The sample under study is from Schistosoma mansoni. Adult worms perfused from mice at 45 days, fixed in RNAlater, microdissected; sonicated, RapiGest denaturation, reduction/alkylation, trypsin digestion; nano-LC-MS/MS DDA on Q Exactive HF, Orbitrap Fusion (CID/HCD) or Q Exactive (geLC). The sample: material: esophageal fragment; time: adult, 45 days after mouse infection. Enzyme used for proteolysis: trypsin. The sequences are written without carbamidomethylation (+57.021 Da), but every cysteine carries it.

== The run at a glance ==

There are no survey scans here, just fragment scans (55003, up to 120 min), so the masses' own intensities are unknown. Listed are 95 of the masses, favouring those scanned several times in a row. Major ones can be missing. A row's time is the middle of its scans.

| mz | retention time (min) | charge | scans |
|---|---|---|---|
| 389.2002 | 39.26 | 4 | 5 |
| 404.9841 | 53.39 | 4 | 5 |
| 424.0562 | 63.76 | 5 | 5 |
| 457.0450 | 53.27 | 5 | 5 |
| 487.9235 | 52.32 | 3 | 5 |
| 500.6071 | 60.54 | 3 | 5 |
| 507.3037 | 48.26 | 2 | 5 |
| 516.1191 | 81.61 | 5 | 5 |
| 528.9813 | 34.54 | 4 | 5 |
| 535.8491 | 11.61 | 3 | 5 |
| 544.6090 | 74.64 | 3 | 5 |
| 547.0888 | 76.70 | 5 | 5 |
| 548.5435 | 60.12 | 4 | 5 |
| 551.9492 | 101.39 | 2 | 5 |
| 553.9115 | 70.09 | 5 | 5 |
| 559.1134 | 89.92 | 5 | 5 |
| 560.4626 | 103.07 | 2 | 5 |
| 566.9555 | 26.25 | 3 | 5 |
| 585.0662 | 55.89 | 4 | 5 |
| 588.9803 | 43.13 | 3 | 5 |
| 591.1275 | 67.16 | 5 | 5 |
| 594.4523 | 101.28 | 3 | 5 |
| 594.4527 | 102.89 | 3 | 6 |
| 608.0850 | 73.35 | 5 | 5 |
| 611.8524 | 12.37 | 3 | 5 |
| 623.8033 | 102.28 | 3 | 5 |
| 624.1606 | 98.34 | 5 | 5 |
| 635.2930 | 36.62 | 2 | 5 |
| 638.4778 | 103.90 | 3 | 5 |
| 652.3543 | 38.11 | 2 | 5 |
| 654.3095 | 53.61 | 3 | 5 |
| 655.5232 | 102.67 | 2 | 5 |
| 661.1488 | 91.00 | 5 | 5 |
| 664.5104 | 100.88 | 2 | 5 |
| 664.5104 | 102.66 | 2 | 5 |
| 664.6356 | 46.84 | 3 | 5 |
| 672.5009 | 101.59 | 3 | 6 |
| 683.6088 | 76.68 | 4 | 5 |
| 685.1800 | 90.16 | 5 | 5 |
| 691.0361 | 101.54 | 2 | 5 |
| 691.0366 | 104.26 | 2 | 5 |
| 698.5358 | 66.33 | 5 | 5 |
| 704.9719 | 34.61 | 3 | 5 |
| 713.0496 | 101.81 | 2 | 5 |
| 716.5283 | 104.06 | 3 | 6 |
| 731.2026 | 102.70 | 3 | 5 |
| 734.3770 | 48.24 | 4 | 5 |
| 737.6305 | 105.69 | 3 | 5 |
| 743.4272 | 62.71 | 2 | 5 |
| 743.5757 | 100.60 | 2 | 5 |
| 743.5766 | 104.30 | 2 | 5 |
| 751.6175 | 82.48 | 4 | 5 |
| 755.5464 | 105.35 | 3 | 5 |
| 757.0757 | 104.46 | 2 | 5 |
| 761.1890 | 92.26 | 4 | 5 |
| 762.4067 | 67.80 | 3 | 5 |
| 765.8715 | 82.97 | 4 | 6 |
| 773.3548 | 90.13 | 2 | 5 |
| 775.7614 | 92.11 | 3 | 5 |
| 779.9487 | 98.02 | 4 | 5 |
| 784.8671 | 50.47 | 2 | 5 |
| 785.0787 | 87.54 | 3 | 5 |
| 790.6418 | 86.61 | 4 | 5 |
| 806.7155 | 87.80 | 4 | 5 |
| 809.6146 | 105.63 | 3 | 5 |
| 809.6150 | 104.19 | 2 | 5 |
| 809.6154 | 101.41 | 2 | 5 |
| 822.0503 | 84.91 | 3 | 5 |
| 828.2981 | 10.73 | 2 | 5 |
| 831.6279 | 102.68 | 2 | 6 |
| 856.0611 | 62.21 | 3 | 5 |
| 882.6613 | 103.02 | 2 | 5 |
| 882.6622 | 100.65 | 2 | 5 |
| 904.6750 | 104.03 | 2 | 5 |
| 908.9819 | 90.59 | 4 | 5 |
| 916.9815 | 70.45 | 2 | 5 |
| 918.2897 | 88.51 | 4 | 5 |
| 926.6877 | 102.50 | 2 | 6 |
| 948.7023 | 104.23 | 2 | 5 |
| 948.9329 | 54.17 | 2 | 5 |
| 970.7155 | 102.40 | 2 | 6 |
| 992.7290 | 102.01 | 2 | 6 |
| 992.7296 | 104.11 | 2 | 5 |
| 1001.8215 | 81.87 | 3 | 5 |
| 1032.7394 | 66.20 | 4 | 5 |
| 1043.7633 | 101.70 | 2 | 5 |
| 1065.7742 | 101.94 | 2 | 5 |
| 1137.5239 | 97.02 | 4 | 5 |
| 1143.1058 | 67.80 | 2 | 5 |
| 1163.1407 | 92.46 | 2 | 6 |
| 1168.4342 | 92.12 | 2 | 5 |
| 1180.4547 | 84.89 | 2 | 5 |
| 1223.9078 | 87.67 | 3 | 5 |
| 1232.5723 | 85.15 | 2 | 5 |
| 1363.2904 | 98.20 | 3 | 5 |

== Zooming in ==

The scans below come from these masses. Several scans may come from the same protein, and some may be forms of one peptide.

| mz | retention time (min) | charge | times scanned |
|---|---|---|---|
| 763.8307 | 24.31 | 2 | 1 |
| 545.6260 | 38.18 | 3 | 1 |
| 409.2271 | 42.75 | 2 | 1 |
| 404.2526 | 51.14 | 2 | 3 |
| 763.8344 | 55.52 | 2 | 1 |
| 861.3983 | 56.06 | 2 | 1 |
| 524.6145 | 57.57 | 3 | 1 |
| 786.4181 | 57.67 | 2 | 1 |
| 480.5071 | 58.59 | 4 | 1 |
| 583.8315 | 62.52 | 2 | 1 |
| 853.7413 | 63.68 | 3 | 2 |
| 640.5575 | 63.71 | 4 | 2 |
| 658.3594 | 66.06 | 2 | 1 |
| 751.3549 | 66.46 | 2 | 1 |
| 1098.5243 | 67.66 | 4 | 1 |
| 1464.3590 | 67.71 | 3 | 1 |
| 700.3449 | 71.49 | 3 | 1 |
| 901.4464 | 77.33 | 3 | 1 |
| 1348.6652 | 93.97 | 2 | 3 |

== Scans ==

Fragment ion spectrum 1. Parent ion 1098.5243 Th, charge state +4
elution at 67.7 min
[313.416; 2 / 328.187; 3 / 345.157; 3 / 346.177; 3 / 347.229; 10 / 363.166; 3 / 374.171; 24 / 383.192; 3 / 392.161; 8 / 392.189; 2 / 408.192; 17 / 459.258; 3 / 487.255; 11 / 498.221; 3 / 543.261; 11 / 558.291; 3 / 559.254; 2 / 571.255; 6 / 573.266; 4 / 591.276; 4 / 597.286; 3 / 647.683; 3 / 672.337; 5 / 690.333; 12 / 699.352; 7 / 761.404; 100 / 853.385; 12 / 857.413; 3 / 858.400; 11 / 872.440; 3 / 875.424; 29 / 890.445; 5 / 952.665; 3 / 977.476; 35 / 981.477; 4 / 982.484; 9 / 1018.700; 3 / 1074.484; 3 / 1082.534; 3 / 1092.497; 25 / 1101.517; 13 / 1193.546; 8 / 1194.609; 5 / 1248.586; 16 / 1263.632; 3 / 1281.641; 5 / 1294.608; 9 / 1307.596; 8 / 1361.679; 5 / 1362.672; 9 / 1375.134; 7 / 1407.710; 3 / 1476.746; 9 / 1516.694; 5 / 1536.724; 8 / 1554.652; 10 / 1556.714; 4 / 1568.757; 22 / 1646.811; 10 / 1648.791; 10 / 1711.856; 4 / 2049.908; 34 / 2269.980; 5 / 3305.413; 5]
Candidate peptides:
#1 FSQLDVNAPEFIPGQPFYYKPEGVISCNTDSEPSTETVK: very likely
Fragment matches: {"347.229": "y3", "761.404": "y7", "890.445": "y8", "977.476": "y9", "1092.497": "y10", "1193.546": "y11", "597.286": "y11++", "1307.596": "y12", "1554.652": "y14", "2049.908": "y19", "363.166": "b3", "591.276": "b5", "875.424": "b8", "1101.517": "b10", "1248.586": "b11", "1361.679": "b12", "1362.672": "b24++", "872.440": "y8-H2O", "1074.484": "y10-H2O", "345.157": "b3-H2O", "573.266": "b5-H2O", "672.337": "b6-H2O", "857.413": "b8-H2O", "858.400": "b8-NH3", "328.187": "LDV internal", "374.171": "PEF internal", "383.192": "PEGV internal", "408.192": "PFY internal", "487.255": "PEFI internal", "571.255": "PFYY internal", "699.352": "PFYYK internal"}

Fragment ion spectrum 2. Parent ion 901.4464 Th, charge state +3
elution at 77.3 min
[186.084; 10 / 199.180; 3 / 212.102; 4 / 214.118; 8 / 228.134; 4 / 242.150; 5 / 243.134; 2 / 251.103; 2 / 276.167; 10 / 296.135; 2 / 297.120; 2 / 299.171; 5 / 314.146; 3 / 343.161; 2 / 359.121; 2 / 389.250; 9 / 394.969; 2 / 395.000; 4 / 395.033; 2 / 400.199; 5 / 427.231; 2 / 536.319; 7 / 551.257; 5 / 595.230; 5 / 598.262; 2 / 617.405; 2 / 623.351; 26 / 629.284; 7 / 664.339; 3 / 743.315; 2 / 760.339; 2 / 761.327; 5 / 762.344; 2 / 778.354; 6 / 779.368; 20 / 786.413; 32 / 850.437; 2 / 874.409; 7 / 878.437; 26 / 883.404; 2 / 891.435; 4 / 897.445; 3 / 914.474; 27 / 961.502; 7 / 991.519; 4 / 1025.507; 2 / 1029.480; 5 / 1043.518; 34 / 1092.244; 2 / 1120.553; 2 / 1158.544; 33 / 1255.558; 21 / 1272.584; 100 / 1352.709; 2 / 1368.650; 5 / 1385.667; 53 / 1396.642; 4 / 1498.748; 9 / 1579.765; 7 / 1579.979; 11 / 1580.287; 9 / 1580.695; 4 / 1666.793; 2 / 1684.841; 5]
Candidate peptides:
#1 VNWQSYLQGQIINDEQYSFITR: near certain
Fragment matches: {"276.167": "y2", "389.250": "y3", "536.319": "y4", "623.351": "y5", "786.413": "y6", "914.474": "y7", "1043.518": "y8", "1158.544": "y9", "1272.584": "y10", "1385.667": "y11", "1498.748": "y12", "214.118": "b2", "400.199": "b3", "778.354": "b6", "891.435": "b7", "897.445": "y7-NH3", "1025.507": "y8-H2O", "1255.558": "y10-NH3", "1368.650": "y11-NH3", "1666.793": "y14-NH3", "598.262": "b5-NH3", "760.339": "b6-H2O", "761.327": "b6-NH3", "874.409": "b7-NH3", "228.134": "IN internal", "242.150": "LQ internal", "251.103": "SY internal", "299.171": "LQG internal", "314.146": "QGQ internal", "343.161": "IND internal", "359.121": "NDE internal", "427.231": "LQGQ internal"}

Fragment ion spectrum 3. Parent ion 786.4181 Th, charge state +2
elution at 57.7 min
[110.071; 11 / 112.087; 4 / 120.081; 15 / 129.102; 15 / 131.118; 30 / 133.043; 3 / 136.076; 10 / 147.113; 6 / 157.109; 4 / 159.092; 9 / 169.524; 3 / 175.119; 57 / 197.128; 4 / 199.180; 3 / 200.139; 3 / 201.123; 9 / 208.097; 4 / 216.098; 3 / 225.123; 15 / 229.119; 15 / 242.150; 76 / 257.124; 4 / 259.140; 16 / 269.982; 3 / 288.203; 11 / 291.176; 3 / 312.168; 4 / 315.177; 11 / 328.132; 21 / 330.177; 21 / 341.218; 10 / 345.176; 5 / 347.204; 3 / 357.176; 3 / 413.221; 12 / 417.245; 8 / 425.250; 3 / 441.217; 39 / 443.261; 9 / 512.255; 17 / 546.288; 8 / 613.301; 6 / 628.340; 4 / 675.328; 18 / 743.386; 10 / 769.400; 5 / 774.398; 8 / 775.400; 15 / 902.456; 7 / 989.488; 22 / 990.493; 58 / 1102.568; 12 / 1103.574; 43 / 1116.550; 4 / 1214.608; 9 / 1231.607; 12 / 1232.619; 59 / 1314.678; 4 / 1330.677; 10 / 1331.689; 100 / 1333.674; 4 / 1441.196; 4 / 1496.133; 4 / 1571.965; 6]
Candidate peptides:
#1 LQVELSQVEEEIR: near certain
Fragment matches: {"175.119": "y1", "288.203": "y2", "417.245": "y3", "546.288": "y4", "675.328": "y5", "774.398": "y6", "902.456": "y7", "989.488": "y8", "1102.568": "y9", "1231.607": "y10", "1330.677": "y11", "242.150": "b2", "341.218": "b3", "157.109": "y1-H2O", "225.123": "b2-NH3", "357.176": "QVE internal", "112.087": "imm R-NH3"}

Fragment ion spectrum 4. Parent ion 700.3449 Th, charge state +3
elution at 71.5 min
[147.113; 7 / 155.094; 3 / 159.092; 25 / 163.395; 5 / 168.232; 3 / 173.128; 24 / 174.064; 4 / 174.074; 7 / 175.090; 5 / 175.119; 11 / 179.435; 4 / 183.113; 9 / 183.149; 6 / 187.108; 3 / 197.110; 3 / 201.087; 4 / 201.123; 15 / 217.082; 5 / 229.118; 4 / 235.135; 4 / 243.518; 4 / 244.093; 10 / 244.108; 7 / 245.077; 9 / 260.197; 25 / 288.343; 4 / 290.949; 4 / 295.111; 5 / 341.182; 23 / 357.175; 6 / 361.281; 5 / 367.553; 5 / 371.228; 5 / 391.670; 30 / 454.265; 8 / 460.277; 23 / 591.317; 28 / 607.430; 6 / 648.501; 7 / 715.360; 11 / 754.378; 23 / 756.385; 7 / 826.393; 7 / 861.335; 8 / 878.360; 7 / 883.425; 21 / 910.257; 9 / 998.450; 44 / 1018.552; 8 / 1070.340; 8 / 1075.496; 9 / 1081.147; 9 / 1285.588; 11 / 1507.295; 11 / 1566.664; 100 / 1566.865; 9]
Candidate peptides:
#1 LSASIQDVSSLDEYMAELK: near certain
Fragment matches: {"147.113": "y1", "260.197": "y2", "460.277": "y4", "591.317": "y5", "754.378": "y6", "883.425": "y7", "998.450": "y8", "1285.588": "y11", "201.123": "b2", "715.360": "b7", "371.228": "y3-H2O", "183.113": "b2-H2O", "341.182": "b4-H2O", "454.265": "b5-H2O", "173.128": "a2", "187.108": "VS internal", "201.087": "AE internal", "217.082": "DE-CO internal", "229.118": "LD internal", "244.093": "QD internal", "245.077": "DE internal", "295.111": "YM internal", "357.175": "IQD internal"}

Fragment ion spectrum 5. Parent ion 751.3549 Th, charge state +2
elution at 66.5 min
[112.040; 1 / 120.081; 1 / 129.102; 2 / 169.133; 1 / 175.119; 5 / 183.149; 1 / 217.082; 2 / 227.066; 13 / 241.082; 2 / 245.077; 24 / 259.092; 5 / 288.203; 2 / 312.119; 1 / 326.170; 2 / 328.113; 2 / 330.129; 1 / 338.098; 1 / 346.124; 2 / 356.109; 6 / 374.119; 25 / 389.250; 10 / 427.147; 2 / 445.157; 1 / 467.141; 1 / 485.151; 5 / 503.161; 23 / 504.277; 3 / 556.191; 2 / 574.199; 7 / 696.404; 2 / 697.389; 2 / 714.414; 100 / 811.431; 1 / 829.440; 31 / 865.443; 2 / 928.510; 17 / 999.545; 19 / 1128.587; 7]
Candidate peptides:
#1 [Acetyl]-SDEEAVDPLDTLR: near certain
Fragment matches: {"175.119": "y1", "288.203": "y2", "389.250": "y3", "504.277": "y4", "714.414": "y6", "829.440": "y7", "928.510": "y8", "999.545": "y9", "1128.587": "y10", "245.077": "b2", "374.119": "b3", "503.161": "b4", "574.199": "b5", "696.404": "y6-H2O", "697.389": "y6-NH3", "811.431": "y7-H2O", "227.066": "b2-H2O", "356.109": "b3-H2O", "485.151": "b4-H2O", "556.191": "b5-H2O", "217.082": "a2", "346.124": "a3", "241.082": "EE-H2O internal", "259.092": "EE internal", "312.119": "EEA-H2O internal", "326.170": "DPL internal", "330.129": "EEA internal", "445.157": "DEEA internal"}

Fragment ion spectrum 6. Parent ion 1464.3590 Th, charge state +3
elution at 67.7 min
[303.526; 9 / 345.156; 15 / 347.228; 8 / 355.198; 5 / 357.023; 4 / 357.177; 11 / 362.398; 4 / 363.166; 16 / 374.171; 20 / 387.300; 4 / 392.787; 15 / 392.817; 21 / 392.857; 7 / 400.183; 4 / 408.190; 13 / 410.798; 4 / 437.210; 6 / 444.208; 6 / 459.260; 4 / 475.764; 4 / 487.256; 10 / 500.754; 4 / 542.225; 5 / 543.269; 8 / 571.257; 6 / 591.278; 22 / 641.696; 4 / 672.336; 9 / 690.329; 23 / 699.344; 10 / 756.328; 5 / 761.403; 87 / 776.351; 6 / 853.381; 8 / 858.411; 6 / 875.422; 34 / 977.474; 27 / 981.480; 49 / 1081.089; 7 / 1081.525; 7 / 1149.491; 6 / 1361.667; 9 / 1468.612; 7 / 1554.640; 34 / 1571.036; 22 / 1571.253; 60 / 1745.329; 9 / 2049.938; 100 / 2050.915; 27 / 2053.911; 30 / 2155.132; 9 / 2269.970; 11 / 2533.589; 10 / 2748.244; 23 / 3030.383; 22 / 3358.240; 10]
Same neutral mass as scan 1, at another charge and at about the same time. Recurring here: scan 1's b5, b8, b12, y3, y7, y9, y14 and y19.
Candidate peptides:
#1 FSQLDVNAPEFIPGQPFYYKPEGVISCNTDSEPSTETVK: very likely
Fragment matches: {"347.228": "y3", "761.403": "y7", "977.474": "y9", "1554.640": "y14", "2049.938": "y19", "2748.244": "y24", "3030.383": "y27", "363.166": "b3", "591.278": "b5", "875.422": "b8", "1361.667": "b12", "437.210": "y8-NH3++", "345.156": "b3-H2O", "672.336": "b6-H2O", "355.198": "KPE internal", "357.177": "QLD internal", "374.171": "PEF internal", "400.183": "DVNA internal", "408.190": "PFY internal", "444.208": "SQLD internal", "487.256": "PEFI internal", "571.257": "PFYY internal", "699.344": "PFYYK internal"}

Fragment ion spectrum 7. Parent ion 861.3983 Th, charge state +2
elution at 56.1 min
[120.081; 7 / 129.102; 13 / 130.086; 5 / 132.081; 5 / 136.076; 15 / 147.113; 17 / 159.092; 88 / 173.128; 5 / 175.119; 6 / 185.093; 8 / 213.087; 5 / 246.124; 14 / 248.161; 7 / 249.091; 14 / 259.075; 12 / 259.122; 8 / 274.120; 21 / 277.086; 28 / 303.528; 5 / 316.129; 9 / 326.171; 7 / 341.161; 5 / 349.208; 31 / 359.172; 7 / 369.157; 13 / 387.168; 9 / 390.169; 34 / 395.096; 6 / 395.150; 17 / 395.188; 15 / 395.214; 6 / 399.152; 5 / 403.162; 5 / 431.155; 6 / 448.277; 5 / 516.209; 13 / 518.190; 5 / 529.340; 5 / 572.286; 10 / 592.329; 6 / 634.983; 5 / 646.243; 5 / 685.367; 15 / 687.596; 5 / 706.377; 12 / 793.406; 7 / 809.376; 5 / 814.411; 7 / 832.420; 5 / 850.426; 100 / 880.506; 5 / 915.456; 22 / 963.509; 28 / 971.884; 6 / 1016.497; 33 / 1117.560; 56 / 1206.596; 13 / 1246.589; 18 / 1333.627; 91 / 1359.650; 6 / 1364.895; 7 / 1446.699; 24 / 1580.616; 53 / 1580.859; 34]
Candidate peptides:
#1 [Acetyl]-ASWEDQLGSNGSVTTK: very likely
Fragment matches: {"147.113": "y1", "248.161": "y2", "349.208": "y3", "448.277": "y4", "592.329": "y6", "706.377": "y7", "793.406": "y8", "850.426": "y9", "963.509": "y10", "1206.596": "y12", "387.168": "b3", "516.209": "b4", "129.102": "y1-H2O", "130.086": "y1-NH3", "832.420": "y9-H2O", "369.157": "b3-H2O", "359.172": "a3", "403.162": "SWE internal", "431.155": "WED internal", "518.190": "SWED internal", "159.092": "imm W"}

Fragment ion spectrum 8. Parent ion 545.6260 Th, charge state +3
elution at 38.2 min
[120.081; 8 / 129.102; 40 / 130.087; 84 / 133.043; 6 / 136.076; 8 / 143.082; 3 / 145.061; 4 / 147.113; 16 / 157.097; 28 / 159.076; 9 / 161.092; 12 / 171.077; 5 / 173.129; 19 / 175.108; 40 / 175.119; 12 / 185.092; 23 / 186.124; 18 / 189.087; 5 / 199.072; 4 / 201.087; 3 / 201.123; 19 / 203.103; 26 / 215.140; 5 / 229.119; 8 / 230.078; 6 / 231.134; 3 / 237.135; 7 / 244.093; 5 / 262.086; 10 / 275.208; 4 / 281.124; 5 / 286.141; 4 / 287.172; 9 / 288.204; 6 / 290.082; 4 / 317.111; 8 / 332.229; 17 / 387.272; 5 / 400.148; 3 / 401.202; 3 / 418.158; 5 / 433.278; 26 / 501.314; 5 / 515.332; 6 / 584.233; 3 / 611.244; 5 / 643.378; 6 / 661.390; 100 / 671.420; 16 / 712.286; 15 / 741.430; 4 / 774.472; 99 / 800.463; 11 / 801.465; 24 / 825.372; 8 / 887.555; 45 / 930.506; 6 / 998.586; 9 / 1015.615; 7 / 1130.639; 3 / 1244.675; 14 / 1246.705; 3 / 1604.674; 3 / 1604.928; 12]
Candidate peptides:
#1 TTTSGGDQLIDLTGKK: near certain
Fragment matches: {"147.113": "y1", "275.208": "y2", "332.229": "y3", "433.278": "y4", "661.390": "y6", "774.472": "y7", "887.555": "y8", "1015.615": "y9", "1130.639": "y10", "1244.675": "y12", "203.103": "b2", "129.102": "y1-H2O", "130.087": "y1-NH3", "643.378": "y6-H2O", "998.586": "y9-NH3", "185.092": "b2-H2O", "286.141": "b3-H2O", "175.108": "a2", "145.061": "SG internal", "159.076": "TG internal", "161.092": "TS-CO internal", "171.077": "TS-H2O internal", "186.124": "GK internal", "189.087": "TS internal", "201.123": "ID-CO internal", "215.140": "LT internal", "229.119": "ID internal", "230.078": "GGD internal", "244.093": "DQ internal", "287.172": "TGK internal", "317.111": "SGGD internal"}
Apparently also in the isolation window: CEEGINVLR/2 at m/z 545.27, with y1 175.119, y2 288.204, b2 290.082, y3 387.272, y4 501.314, y6 671.420, y7 800.463

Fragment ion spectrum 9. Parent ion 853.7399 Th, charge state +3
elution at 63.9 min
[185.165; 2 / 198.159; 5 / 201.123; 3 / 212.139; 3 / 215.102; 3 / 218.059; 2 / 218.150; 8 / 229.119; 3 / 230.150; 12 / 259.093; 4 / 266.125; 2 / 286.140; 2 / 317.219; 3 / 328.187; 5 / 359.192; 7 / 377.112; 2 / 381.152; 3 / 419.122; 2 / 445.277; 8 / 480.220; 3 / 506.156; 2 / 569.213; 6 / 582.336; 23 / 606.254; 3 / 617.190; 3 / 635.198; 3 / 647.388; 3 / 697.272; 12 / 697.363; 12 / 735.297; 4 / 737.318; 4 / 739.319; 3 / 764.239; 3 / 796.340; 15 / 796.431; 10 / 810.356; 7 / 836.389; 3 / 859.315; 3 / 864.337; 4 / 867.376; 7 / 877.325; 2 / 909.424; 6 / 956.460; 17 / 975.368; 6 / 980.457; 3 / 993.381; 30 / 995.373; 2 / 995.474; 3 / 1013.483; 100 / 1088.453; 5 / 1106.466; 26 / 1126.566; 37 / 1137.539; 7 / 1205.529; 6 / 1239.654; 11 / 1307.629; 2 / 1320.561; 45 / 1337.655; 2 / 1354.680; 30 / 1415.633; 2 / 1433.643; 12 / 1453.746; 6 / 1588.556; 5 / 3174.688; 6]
Candidate peptides:
#1 TKESCEEELVDLLGCVDHQVAK: near certain
Fragment matches: {"218.150": "y2", "317.219": "y3", "445.277": "y4", "582.336": "y5", "697.363": "y6", "796.431": "y7", "956.460": "y8", "1013.483": "y9", "1126.566": "y10", "1239.654": "y11", "1354.680": "y12", "1453.746": "y13", "230.150": "b2", "359.192": "b3", "606.254": "b5", "735.297": "b6", "864.337": "b7", "993.381": "b8", "1106.466": "b9", "1205.529": "b10", "1320.561": "b11", "1433.643": "b12", "201.123": "y2-NH3", "995.474": "y9-H2O", "1337.655": "y12-NH3", "212.139": "b2-H2O", "215.102": "b4-NH3++", "975.368": "b8-H2O", "1088.453": "b9-H2O", "1415.633": "b12-H2O", "218.059": "GC internal", "229.119": "DL internal", "259.093": "EE internal", "266.125": "HQ internal", "328.187": "LVD internal", "377.112": "ESC internal", "381.152": "DHQ internal", "419.122": "CEE internal", "480.220": "VDHQ internal", "506.156": "ESCE internal"}

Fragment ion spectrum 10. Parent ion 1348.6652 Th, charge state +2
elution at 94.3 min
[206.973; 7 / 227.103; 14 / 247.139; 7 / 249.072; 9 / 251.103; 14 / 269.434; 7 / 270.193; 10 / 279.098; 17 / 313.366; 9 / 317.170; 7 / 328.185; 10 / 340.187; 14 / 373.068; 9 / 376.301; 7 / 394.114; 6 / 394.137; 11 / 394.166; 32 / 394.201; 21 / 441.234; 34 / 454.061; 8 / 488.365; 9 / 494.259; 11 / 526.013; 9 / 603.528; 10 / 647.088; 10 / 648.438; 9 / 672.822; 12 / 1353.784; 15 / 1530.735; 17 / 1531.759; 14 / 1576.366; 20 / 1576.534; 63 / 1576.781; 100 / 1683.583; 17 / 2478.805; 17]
Candidate peptides: no reliable match

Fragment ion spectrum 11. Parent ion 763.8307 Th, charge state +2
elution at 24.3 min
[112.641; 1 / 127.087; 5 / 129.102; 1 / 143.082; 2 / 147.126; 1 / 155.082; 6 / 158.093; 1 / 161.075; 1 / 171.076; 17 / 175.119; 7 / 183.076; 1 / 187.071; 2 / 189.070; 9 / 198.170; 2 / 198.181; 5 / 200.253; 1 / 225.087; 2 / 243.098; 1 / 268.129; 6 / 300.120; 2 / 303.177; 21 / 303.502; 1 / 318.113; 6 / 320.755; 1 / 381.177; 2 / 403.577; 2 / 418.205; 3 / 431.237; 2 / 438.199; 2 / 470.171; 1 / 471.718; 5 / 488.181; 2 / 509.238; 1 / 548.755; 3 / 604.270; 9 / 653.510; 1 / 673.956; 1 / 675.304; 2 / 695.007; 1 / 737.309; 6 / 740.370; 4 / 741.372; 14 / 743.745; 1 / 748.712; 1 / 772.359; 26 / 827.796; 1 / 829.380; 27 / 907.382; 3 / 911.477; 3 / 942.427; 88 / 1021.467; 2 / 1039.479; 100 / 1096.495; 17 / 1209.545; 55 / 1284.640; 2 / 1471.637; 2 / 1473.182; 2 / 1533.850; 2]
Candidate peptides: unassigned

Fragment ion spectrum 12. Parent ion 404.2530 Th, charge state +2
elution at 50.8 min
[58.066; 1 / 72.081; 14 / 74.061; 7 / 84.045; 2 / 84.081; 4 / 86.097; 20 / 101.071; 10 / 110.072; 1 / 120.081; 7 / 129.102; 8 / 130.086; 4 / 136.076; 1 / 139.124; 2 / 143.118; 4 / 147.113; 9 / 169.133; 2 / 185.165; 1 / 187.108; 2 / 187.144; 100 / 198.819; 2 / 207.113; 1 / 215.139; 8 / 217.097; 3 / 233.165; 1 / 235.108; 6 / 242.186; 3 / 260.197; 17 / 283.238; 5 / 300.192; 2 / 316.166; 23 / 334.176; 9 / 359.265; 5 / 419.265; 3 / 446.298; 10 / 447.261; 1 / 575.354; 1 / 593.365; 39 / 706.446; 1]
Candidate peptides:
#1 TIFSVLK: near certain
Fragment matches: {"147.113": "y1", "260.197": "y2", "359.265": "y3", "446.298": "y4", "593.365": "y5", "706.446": "y6", "215.139": "b2", "129.102": "y1-H2O", "130.086": "y1-NH3", "242.186": "y2-H2O", "575.354": "y5-H2O", "74.061": "a1", "187.144": "a2", "187.108": "SV internal", "207.113": "FS-CO internal", "217.097": "FS-H2O internal", "235.108": "FS internal", "300.192": "SVL internal", "316.166": "FSV-H2O internal", "334.176": "FSV internal", "447.261": "IFSV internal", "72.081": "imm V", "84.081": "imm K-NH3", "86.097": "imm L/I", "120.081": "imm F"}

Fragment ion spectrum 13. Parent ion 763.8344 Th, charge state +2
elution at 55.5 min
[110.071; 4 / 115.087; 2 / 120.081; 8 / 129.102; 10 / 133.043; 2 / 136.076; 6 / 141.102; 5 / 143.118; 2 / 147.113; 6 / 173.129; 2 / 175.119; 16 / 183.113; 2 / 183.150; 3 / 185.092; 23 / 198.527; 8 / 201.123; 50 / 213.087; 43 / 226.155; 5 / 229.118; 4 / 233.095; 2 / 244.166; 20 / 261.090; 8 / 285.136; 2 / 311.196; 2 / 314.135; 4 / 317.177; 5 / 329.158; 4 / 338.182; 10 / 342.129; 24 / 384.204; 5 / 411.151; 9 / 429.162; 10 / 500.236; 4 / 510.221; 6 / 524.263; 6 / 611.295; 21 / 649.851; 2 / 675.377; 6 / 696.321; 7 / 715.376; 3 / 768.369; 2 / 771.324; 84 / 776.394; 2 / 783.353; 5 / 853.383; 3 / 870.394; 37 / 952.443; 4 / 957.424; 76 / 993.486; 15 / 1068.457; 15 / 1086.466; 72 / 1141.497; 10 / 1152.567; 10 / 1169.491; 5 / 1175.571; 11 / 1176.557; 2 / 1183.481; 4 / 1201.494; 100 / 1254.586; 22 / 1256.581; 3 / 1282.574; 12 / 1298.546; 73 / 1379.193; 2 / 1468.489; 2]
Candidate peptides:
#1 DIPDESVCSWYR: near certain
Fragment matches: {"175.119": "y1", "338.182": "y2", "524.263": "y3", "611.295": "y4", "771.324": "y5", "870.394": "y6", "957.424": "y7", "1086.466": "y8", "1201.494": "y9", "1298.546": "y10", "229.118": "b2", "1068.457": "y8-H2O", "1183.481": "y9-H2O", "201.123": "a2", "185.092": "PD-CO internal", "213.087": "PD internal", "342.129": "PDE internal", "429.162": "PDES internal", "133.043": "imm C(cam)", "136.076": "imm Y"}
Apparently also in the isolation window: FHVPGETISSQIPISPSYSDK/3 at m/z 763.72, with y1 147.113, b2 285.136, b3 384.204, y6 696.321, b7 768.369, y7 783.353, y9 993.486

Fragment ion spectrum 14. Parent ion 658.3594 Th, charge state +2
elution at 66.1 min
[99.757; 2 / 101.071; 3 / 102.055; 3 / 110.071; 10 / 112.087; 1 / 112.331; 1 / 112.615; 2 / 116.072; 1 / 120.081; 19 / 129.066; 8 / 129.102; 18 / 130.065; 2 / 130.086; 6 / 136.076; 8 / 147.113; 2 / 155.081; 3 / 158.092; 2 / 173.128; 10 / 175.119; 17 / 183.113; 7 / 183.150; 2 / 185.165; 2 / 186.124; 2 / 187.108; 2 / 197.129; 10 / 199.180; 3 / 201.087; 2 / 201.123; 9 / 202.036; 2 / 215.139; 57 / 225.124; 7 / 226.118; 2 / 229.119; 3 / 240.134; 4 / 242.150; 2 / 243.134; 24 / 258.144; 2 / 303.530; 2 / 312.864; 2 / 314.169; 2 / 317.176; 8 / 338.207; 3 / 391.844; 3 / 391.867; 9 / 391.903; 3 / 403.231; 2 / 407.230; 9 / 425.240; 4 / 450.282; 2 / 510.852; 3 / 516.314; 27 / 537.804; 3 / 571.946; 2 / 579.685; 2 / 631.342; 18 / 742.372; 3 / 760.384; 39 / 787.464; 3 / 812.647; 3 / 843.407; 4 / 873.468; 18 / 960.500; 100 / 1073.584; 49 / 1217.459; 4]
Candidate peptides:
#1 EIISIEDLVER: near certain
Fragment matches: {"175.119": "y1", "403.231": "y3", "516.314": "y4", "631.342": "y5", "760.384": "y6", "873.468": "y7", "960.500": "y8", "1073.584": "y9", "243.134": "b2", "158.092": "y1-NH3", "742.372": "y6-H2O", "225.124": "b2-H2O", "338.207": "b3-H2O", "425.240": "b4-H2O", "102.055": "a1", "215.139": "a2", "173.128": "IS-CO internal", "183.113": "IS-H2O internal", "201.123": "IS internal", "229.119": "DL internal", "112.087": "imm R-NH3"}

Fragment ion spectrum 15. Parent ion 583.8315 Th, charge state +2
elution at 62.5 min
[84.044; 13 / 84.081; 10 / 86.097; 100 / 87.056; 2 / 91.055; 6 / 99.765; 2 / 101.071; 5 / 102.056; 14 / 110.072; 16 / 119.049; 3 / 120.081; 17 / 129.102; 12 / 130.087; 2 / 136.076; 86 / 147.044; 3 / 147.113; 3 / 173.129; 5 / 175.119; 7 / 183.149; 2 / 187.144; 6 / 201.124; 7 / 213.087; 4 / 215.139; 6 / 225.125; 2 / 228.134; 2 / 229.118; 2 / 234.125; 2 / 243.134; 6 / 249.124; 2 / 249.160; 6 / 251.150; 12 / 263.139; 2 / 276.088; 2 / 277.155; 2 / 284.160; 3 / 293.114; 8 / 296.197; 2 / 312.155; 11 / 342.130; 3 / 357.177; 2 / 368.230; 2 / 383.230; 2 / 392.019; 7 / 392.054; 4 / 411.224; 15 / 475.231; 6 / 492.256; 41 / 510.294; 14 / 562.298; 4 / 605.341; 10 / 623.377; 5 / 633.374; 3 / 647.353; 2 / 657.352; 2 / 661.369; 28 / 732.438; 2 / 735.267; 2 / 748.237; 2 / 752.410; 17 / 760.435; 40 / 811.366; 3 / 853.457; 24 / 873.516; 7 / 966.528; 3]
Candidate peptides:
#1 LSLTFIPYGR: near certain
Fragment matches: {"175.119": "y1", "492.256": "y4", "605.341": "y5", "752.410": "y6", "853.457": "y7", "201.124": "b2", "475.231": "y4-NH3", "296.197": "b3-H2O", "173.129": "a2", "187.144": "LT-CO internal", "215.139": "LT internal", "249.124": "TF internal", "86.097": "imm L/I", "120.081": "imm F", "136.076": "imm Y"}

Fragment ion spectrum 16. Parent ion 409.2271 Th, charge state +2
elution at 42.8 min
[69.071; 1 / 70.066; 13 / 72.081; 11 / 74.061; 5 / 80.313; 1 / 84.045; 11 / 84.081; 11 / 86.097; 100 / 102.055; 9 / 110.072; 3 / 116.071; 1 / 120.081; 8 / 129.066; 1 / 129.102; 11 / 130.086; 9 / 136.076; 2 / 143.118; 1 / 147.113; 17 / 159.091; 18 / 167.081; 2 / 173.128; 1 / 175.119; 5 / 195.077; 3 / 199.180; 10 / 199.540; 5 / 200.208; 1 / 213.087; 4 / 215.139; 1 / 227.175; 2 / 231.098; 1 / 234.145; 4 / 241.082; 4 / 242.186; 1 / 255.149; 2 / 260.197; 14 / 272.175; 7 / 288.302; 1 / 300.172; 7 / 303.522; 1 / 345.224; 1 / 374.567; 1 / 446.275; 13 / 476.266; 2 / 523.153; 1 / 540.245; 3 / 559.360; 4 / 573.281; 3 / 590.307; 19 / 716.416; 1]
Candidate peptides: no confident match

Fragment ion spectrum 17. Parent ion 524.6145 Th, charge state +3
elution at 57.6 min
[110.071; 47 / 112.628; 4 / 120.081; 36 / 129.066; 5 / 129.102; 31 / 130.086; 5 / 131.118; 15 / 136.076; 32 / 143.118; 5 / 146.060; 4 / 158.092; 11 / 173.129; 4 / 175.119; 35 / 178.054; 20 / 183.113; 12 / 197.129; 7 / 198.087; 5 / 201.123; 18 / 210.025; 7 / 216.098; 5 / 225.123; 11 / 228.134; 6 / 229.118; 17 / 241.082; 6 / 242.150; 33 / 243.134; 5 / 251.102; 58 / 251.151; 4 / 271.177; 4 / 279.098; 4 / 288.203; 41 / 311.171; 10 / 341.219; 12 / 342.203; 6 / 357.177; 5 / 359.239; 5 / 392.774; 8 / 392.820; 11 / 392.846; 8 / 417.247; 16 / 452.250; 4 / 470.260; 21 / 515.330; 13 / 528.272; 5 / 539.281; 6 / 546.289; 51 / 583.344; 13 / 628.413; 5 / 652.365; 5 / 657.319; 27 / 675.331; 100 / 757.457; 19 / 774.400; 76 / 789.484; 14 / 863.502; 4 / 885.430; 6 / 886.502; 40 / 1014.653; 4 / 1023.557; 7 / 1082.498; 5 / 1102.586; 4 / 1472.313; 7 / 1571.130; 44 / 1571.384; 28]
The same neutral mass as scan 3, in a different charge state and at about the same time. The peaks in common include that scan's b2, b3, y1, y2, y3, y4, y5 and y6.
Candidate peptides:
#1 LQVELSQVEEEIR: near certain
Fragment matches: {"175.119": "y1", "288.203": "y2", "417.247": "y3", "546.289": "y4", "675.331": "y5", "774.400": "y6", "242.150": "b2", "341.219": "b3", "470.260": "b4", "583.344": "b5", "158.092": "y1-NH3", "271.177": "y2-NH3", "657.319": "y5-H2O", "885.430": "y7-NH3", "225.123": "b2-NH3", "452.250": "b4-H2O", "652.365": "b6-H2O", "173.129": "LS-CO internal", "183.113": "LS-H2O internal", "198.087": "SQ-H2O internal", "201.123": "LS internal", "216.098": "SQ internal", "228.134": "QV internal", "229.118": "VE internal", "243.134": "EL internal", "342.203": "VEL internal", "357.177": "QVE internal"}
Apparently also in the isolation window: DYGVLHEELGVALR/3 at m/z 524.28, with b2 279.098, y3 359.239, y5 515.330, y6 628.413, y7 757.457, y8 886.502, y9 1023.557

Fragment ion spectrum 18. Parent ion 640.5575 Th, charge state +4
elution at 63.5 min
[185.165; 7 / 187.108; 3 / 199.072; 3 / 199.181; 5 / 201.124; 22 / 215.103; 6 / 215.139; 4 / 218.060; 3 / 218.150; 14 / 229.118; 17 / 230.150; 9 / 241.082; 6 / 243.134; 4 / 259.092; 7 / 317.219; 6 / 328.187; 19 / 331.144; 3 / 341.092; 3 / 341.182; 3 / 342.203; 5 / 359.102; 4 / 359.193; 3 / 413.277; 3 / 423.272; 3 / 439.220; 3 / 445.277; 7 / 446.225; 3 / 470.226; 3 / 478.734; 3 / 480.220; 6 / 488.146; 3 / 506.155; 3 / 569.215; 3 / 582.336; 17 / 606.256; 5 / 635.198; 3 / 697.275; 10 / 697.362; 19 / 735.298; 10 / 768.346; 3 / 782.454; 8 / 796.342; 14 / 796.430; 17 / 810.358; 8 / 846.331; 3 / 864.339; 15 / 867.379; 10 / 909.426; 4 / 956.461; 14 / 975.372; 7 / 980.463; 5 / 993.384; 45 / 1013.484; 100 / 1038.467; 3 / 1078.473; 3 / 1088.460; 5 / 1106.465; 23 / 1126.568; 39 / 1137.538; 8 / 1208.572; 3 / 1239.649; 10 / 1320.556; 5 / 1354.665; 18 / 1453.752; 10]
The same neutral mass as scan 9, in a different charge state and at about the same time. Recurring here: scan 9's y5, y6, y7, y8, y9, y10, y11 and y13.
Candidate peptides:
#1 TKESCEEELVDLLGCVDHQVAK: near certain
Fragment matches: {"218.150": "y2", "317.219": "y3", "445.277": "y4", "582.336": "y5", "697.362": "y6", "796.430": "y7", "956.461": "y8", "478.734": "y8++", "1013.484": "y9", "1126.568": "y10", "1239.649": "y11", "1453.752": "y13", "230.150": "b2", "359.193": "b3", "446.225": "b4", "606.256": "b5", "735.298": "b6", "864.339": "b7", "993.384": "b8", "1106.465": "b9", "1320.556": "b11", "201.124": "y2-NH3", "470.226": "y8-NH3++", "341.182": "b3-H2O", "215.103": "b4-NH3++", "846.331": "b7-H2O", "975.372": "b8-H2O", "1088.460": "b9-H2O", "1078.473": "a9", "215.139": "EL-CO internal", "218.060": "GC internal", "229.118": "DL internal", "241.082": "EE-H2O internal", "243.134": "EL internal", "259.092": "EE internal", "328.187": "LVD internal", "331.144": "LGC internal", "342.203": "ELV internal", "480.220": "VDHQ internal", "506.155": "ESCE internal"}

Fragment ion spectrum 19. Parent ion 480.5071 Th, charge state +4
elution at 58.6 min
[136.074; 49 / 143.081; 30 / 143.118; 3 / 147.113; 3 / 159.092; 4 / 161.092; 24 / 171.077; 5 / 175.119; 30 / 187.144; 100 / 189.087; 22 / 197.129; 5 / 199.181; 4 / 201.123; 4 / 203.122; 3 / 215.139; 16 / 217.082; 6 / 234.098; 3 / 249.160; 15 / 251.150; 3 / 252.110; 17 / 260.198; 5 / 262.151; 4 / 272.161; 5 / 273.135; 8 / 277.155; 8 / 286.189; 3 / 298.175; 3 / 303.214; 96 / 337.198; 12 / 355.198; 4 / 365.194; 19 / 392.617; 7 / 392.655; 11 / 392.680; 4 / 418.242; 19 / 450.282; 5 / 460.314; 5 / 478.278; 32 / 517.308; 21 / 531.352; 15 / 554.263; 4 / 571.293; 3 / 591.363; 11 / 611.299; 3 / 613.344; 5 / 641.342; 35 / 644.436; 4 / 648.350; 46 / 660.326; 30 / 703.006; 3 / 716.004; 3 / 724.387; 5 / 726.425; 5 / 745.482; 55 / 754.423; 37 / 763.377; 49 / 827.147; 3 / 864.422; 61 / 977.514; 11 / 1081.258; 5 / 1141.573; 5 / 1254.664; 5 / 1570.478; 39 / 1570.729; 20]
Candidate peptides:
#1 STIGGHLLYLTDMVDKR: near certain
Fragment matches: {"175.119": "y1", "303.214": "y2", "418.242": "y3", "517.308": "y4", "648.350": "y5", "763.377": "y6", "864.422": "y7", "977.514": "y8", "189.087": "b2", "286.189": "y2-NH3", "171.077": "b2-H2O", "161.092": "a2", "187.144": "TI-CO internal", "197.129": "TI-H2O internal", "215.139": "TI internal", "217.082": "TD internal", "249.160": "LY-CO internal", "251.150": "HL internal", "252.110": "GGH internal", "272.161": "TIG internal", "277.155": "LY internal", "365.194": "IGGH internal", "136.074": "imm Y"}

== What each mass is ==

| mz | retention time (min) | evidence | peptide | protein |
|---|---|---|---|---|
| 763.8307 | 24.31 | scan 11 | no label | - |
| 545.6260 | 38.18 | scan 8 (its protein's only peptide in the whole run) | TTTSGGDQLIDLTGKK | PC4 domain-containing protein (G4V6D6) (rests on one peptide) |
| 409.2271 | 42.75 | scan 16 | no label | - |
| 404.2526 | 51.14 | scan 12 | TIFSVLK | UCR_hinge domain-containing protein (G4VT15) |
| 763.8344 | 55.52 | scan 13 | DIPDESVCSWYR | Tr-type G domain-containing protein (G4V5Z8) |
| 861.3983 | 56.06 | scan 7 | [Acetyl]-ASWEDQLGSNGSVTTK | Tr-type G domain-containing protein (G4V5Z8) |
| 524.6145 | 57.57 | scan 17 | LQVELSQVEEEIR | Putative tumor protein d52 (A0A3Q0KH19) |
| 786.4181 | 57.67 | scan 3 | LQVELSQVEEEIR | Putative tumor protein d52 (A0A3Q0KH19) |
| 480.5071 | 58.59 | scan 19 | STIGGHLLYLTDMVDKR | Tr-type G domain-containing protein (G4V5Z8) |
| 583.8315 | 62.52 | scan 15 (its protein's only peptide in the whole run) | LSLTFIPYGR | Lysosome-associated membrane glycoprotein 1 (A0A5K4EUX3) (rests on one peptide) |
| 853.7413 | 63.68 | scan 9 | TKESCEEELVDLLGCVDHQVAK | UCR_hinge domain-containing protein (G4VT15) |
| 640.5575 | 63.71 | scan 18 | TKESCEEELVDLLGCVDHQVAK | UCR_hinge domain-containing protein (G4VT15) |
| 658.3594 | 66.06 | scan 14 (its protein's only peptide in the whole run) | EIISIEDLVER | DFRP_C domain-containing protein (A0A5K4F390) (rests on one peptide) |
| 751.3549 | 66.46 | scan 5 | [Acetyl]-SDEEAVDPLDTLR | UCR_hinge domain-containing protein (G4VT15) |
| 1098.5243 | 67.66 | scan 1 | FSQLDVNAPEFIPGQPFYYKPEGVISCNTDSEPSTETVK | Tr-type G domain-containing protein (G4V5Z8) |
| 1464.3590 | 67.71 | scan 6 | FSQLDVNAPEFIPGQPFYYKPEGVISCNTDSEPSTETVK | Tr-type G domain-containing protein (G4V5Z8) |
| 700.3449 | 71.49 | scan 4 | LSASIQDVSSLDEYMAELK | V-type proton ATPase subunit H (A0A5K4F3X0) |
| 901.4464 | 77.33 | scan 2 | VNWQSYLQGQIINDEQYSFITR | V-type proton ATPase subunit H (A0A5K4F3X0) |
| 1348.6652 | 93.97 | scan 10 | no label | - |

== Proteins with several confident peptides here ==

- Scans 1, 6, 7, 13 and 19: 4 peptides of Tr-type G domain-containing protein (G4V5Z8). These scans cover residues 2-56, 102-118 and 285-296 of its 517 residues.
- Scans 2 and 4: 2 peptides of V-type proton ATPase subunit H (A0A5K4F3X0). These scans cover residues 36-57 and 332-350 of its 477 residues.
- Scans 5, 9, 12 and 18: 3 peptides of UCR_hinge domain-containing protein (G4VT15). These scans cover residues 2-14 and 40-68 of its 68 residues.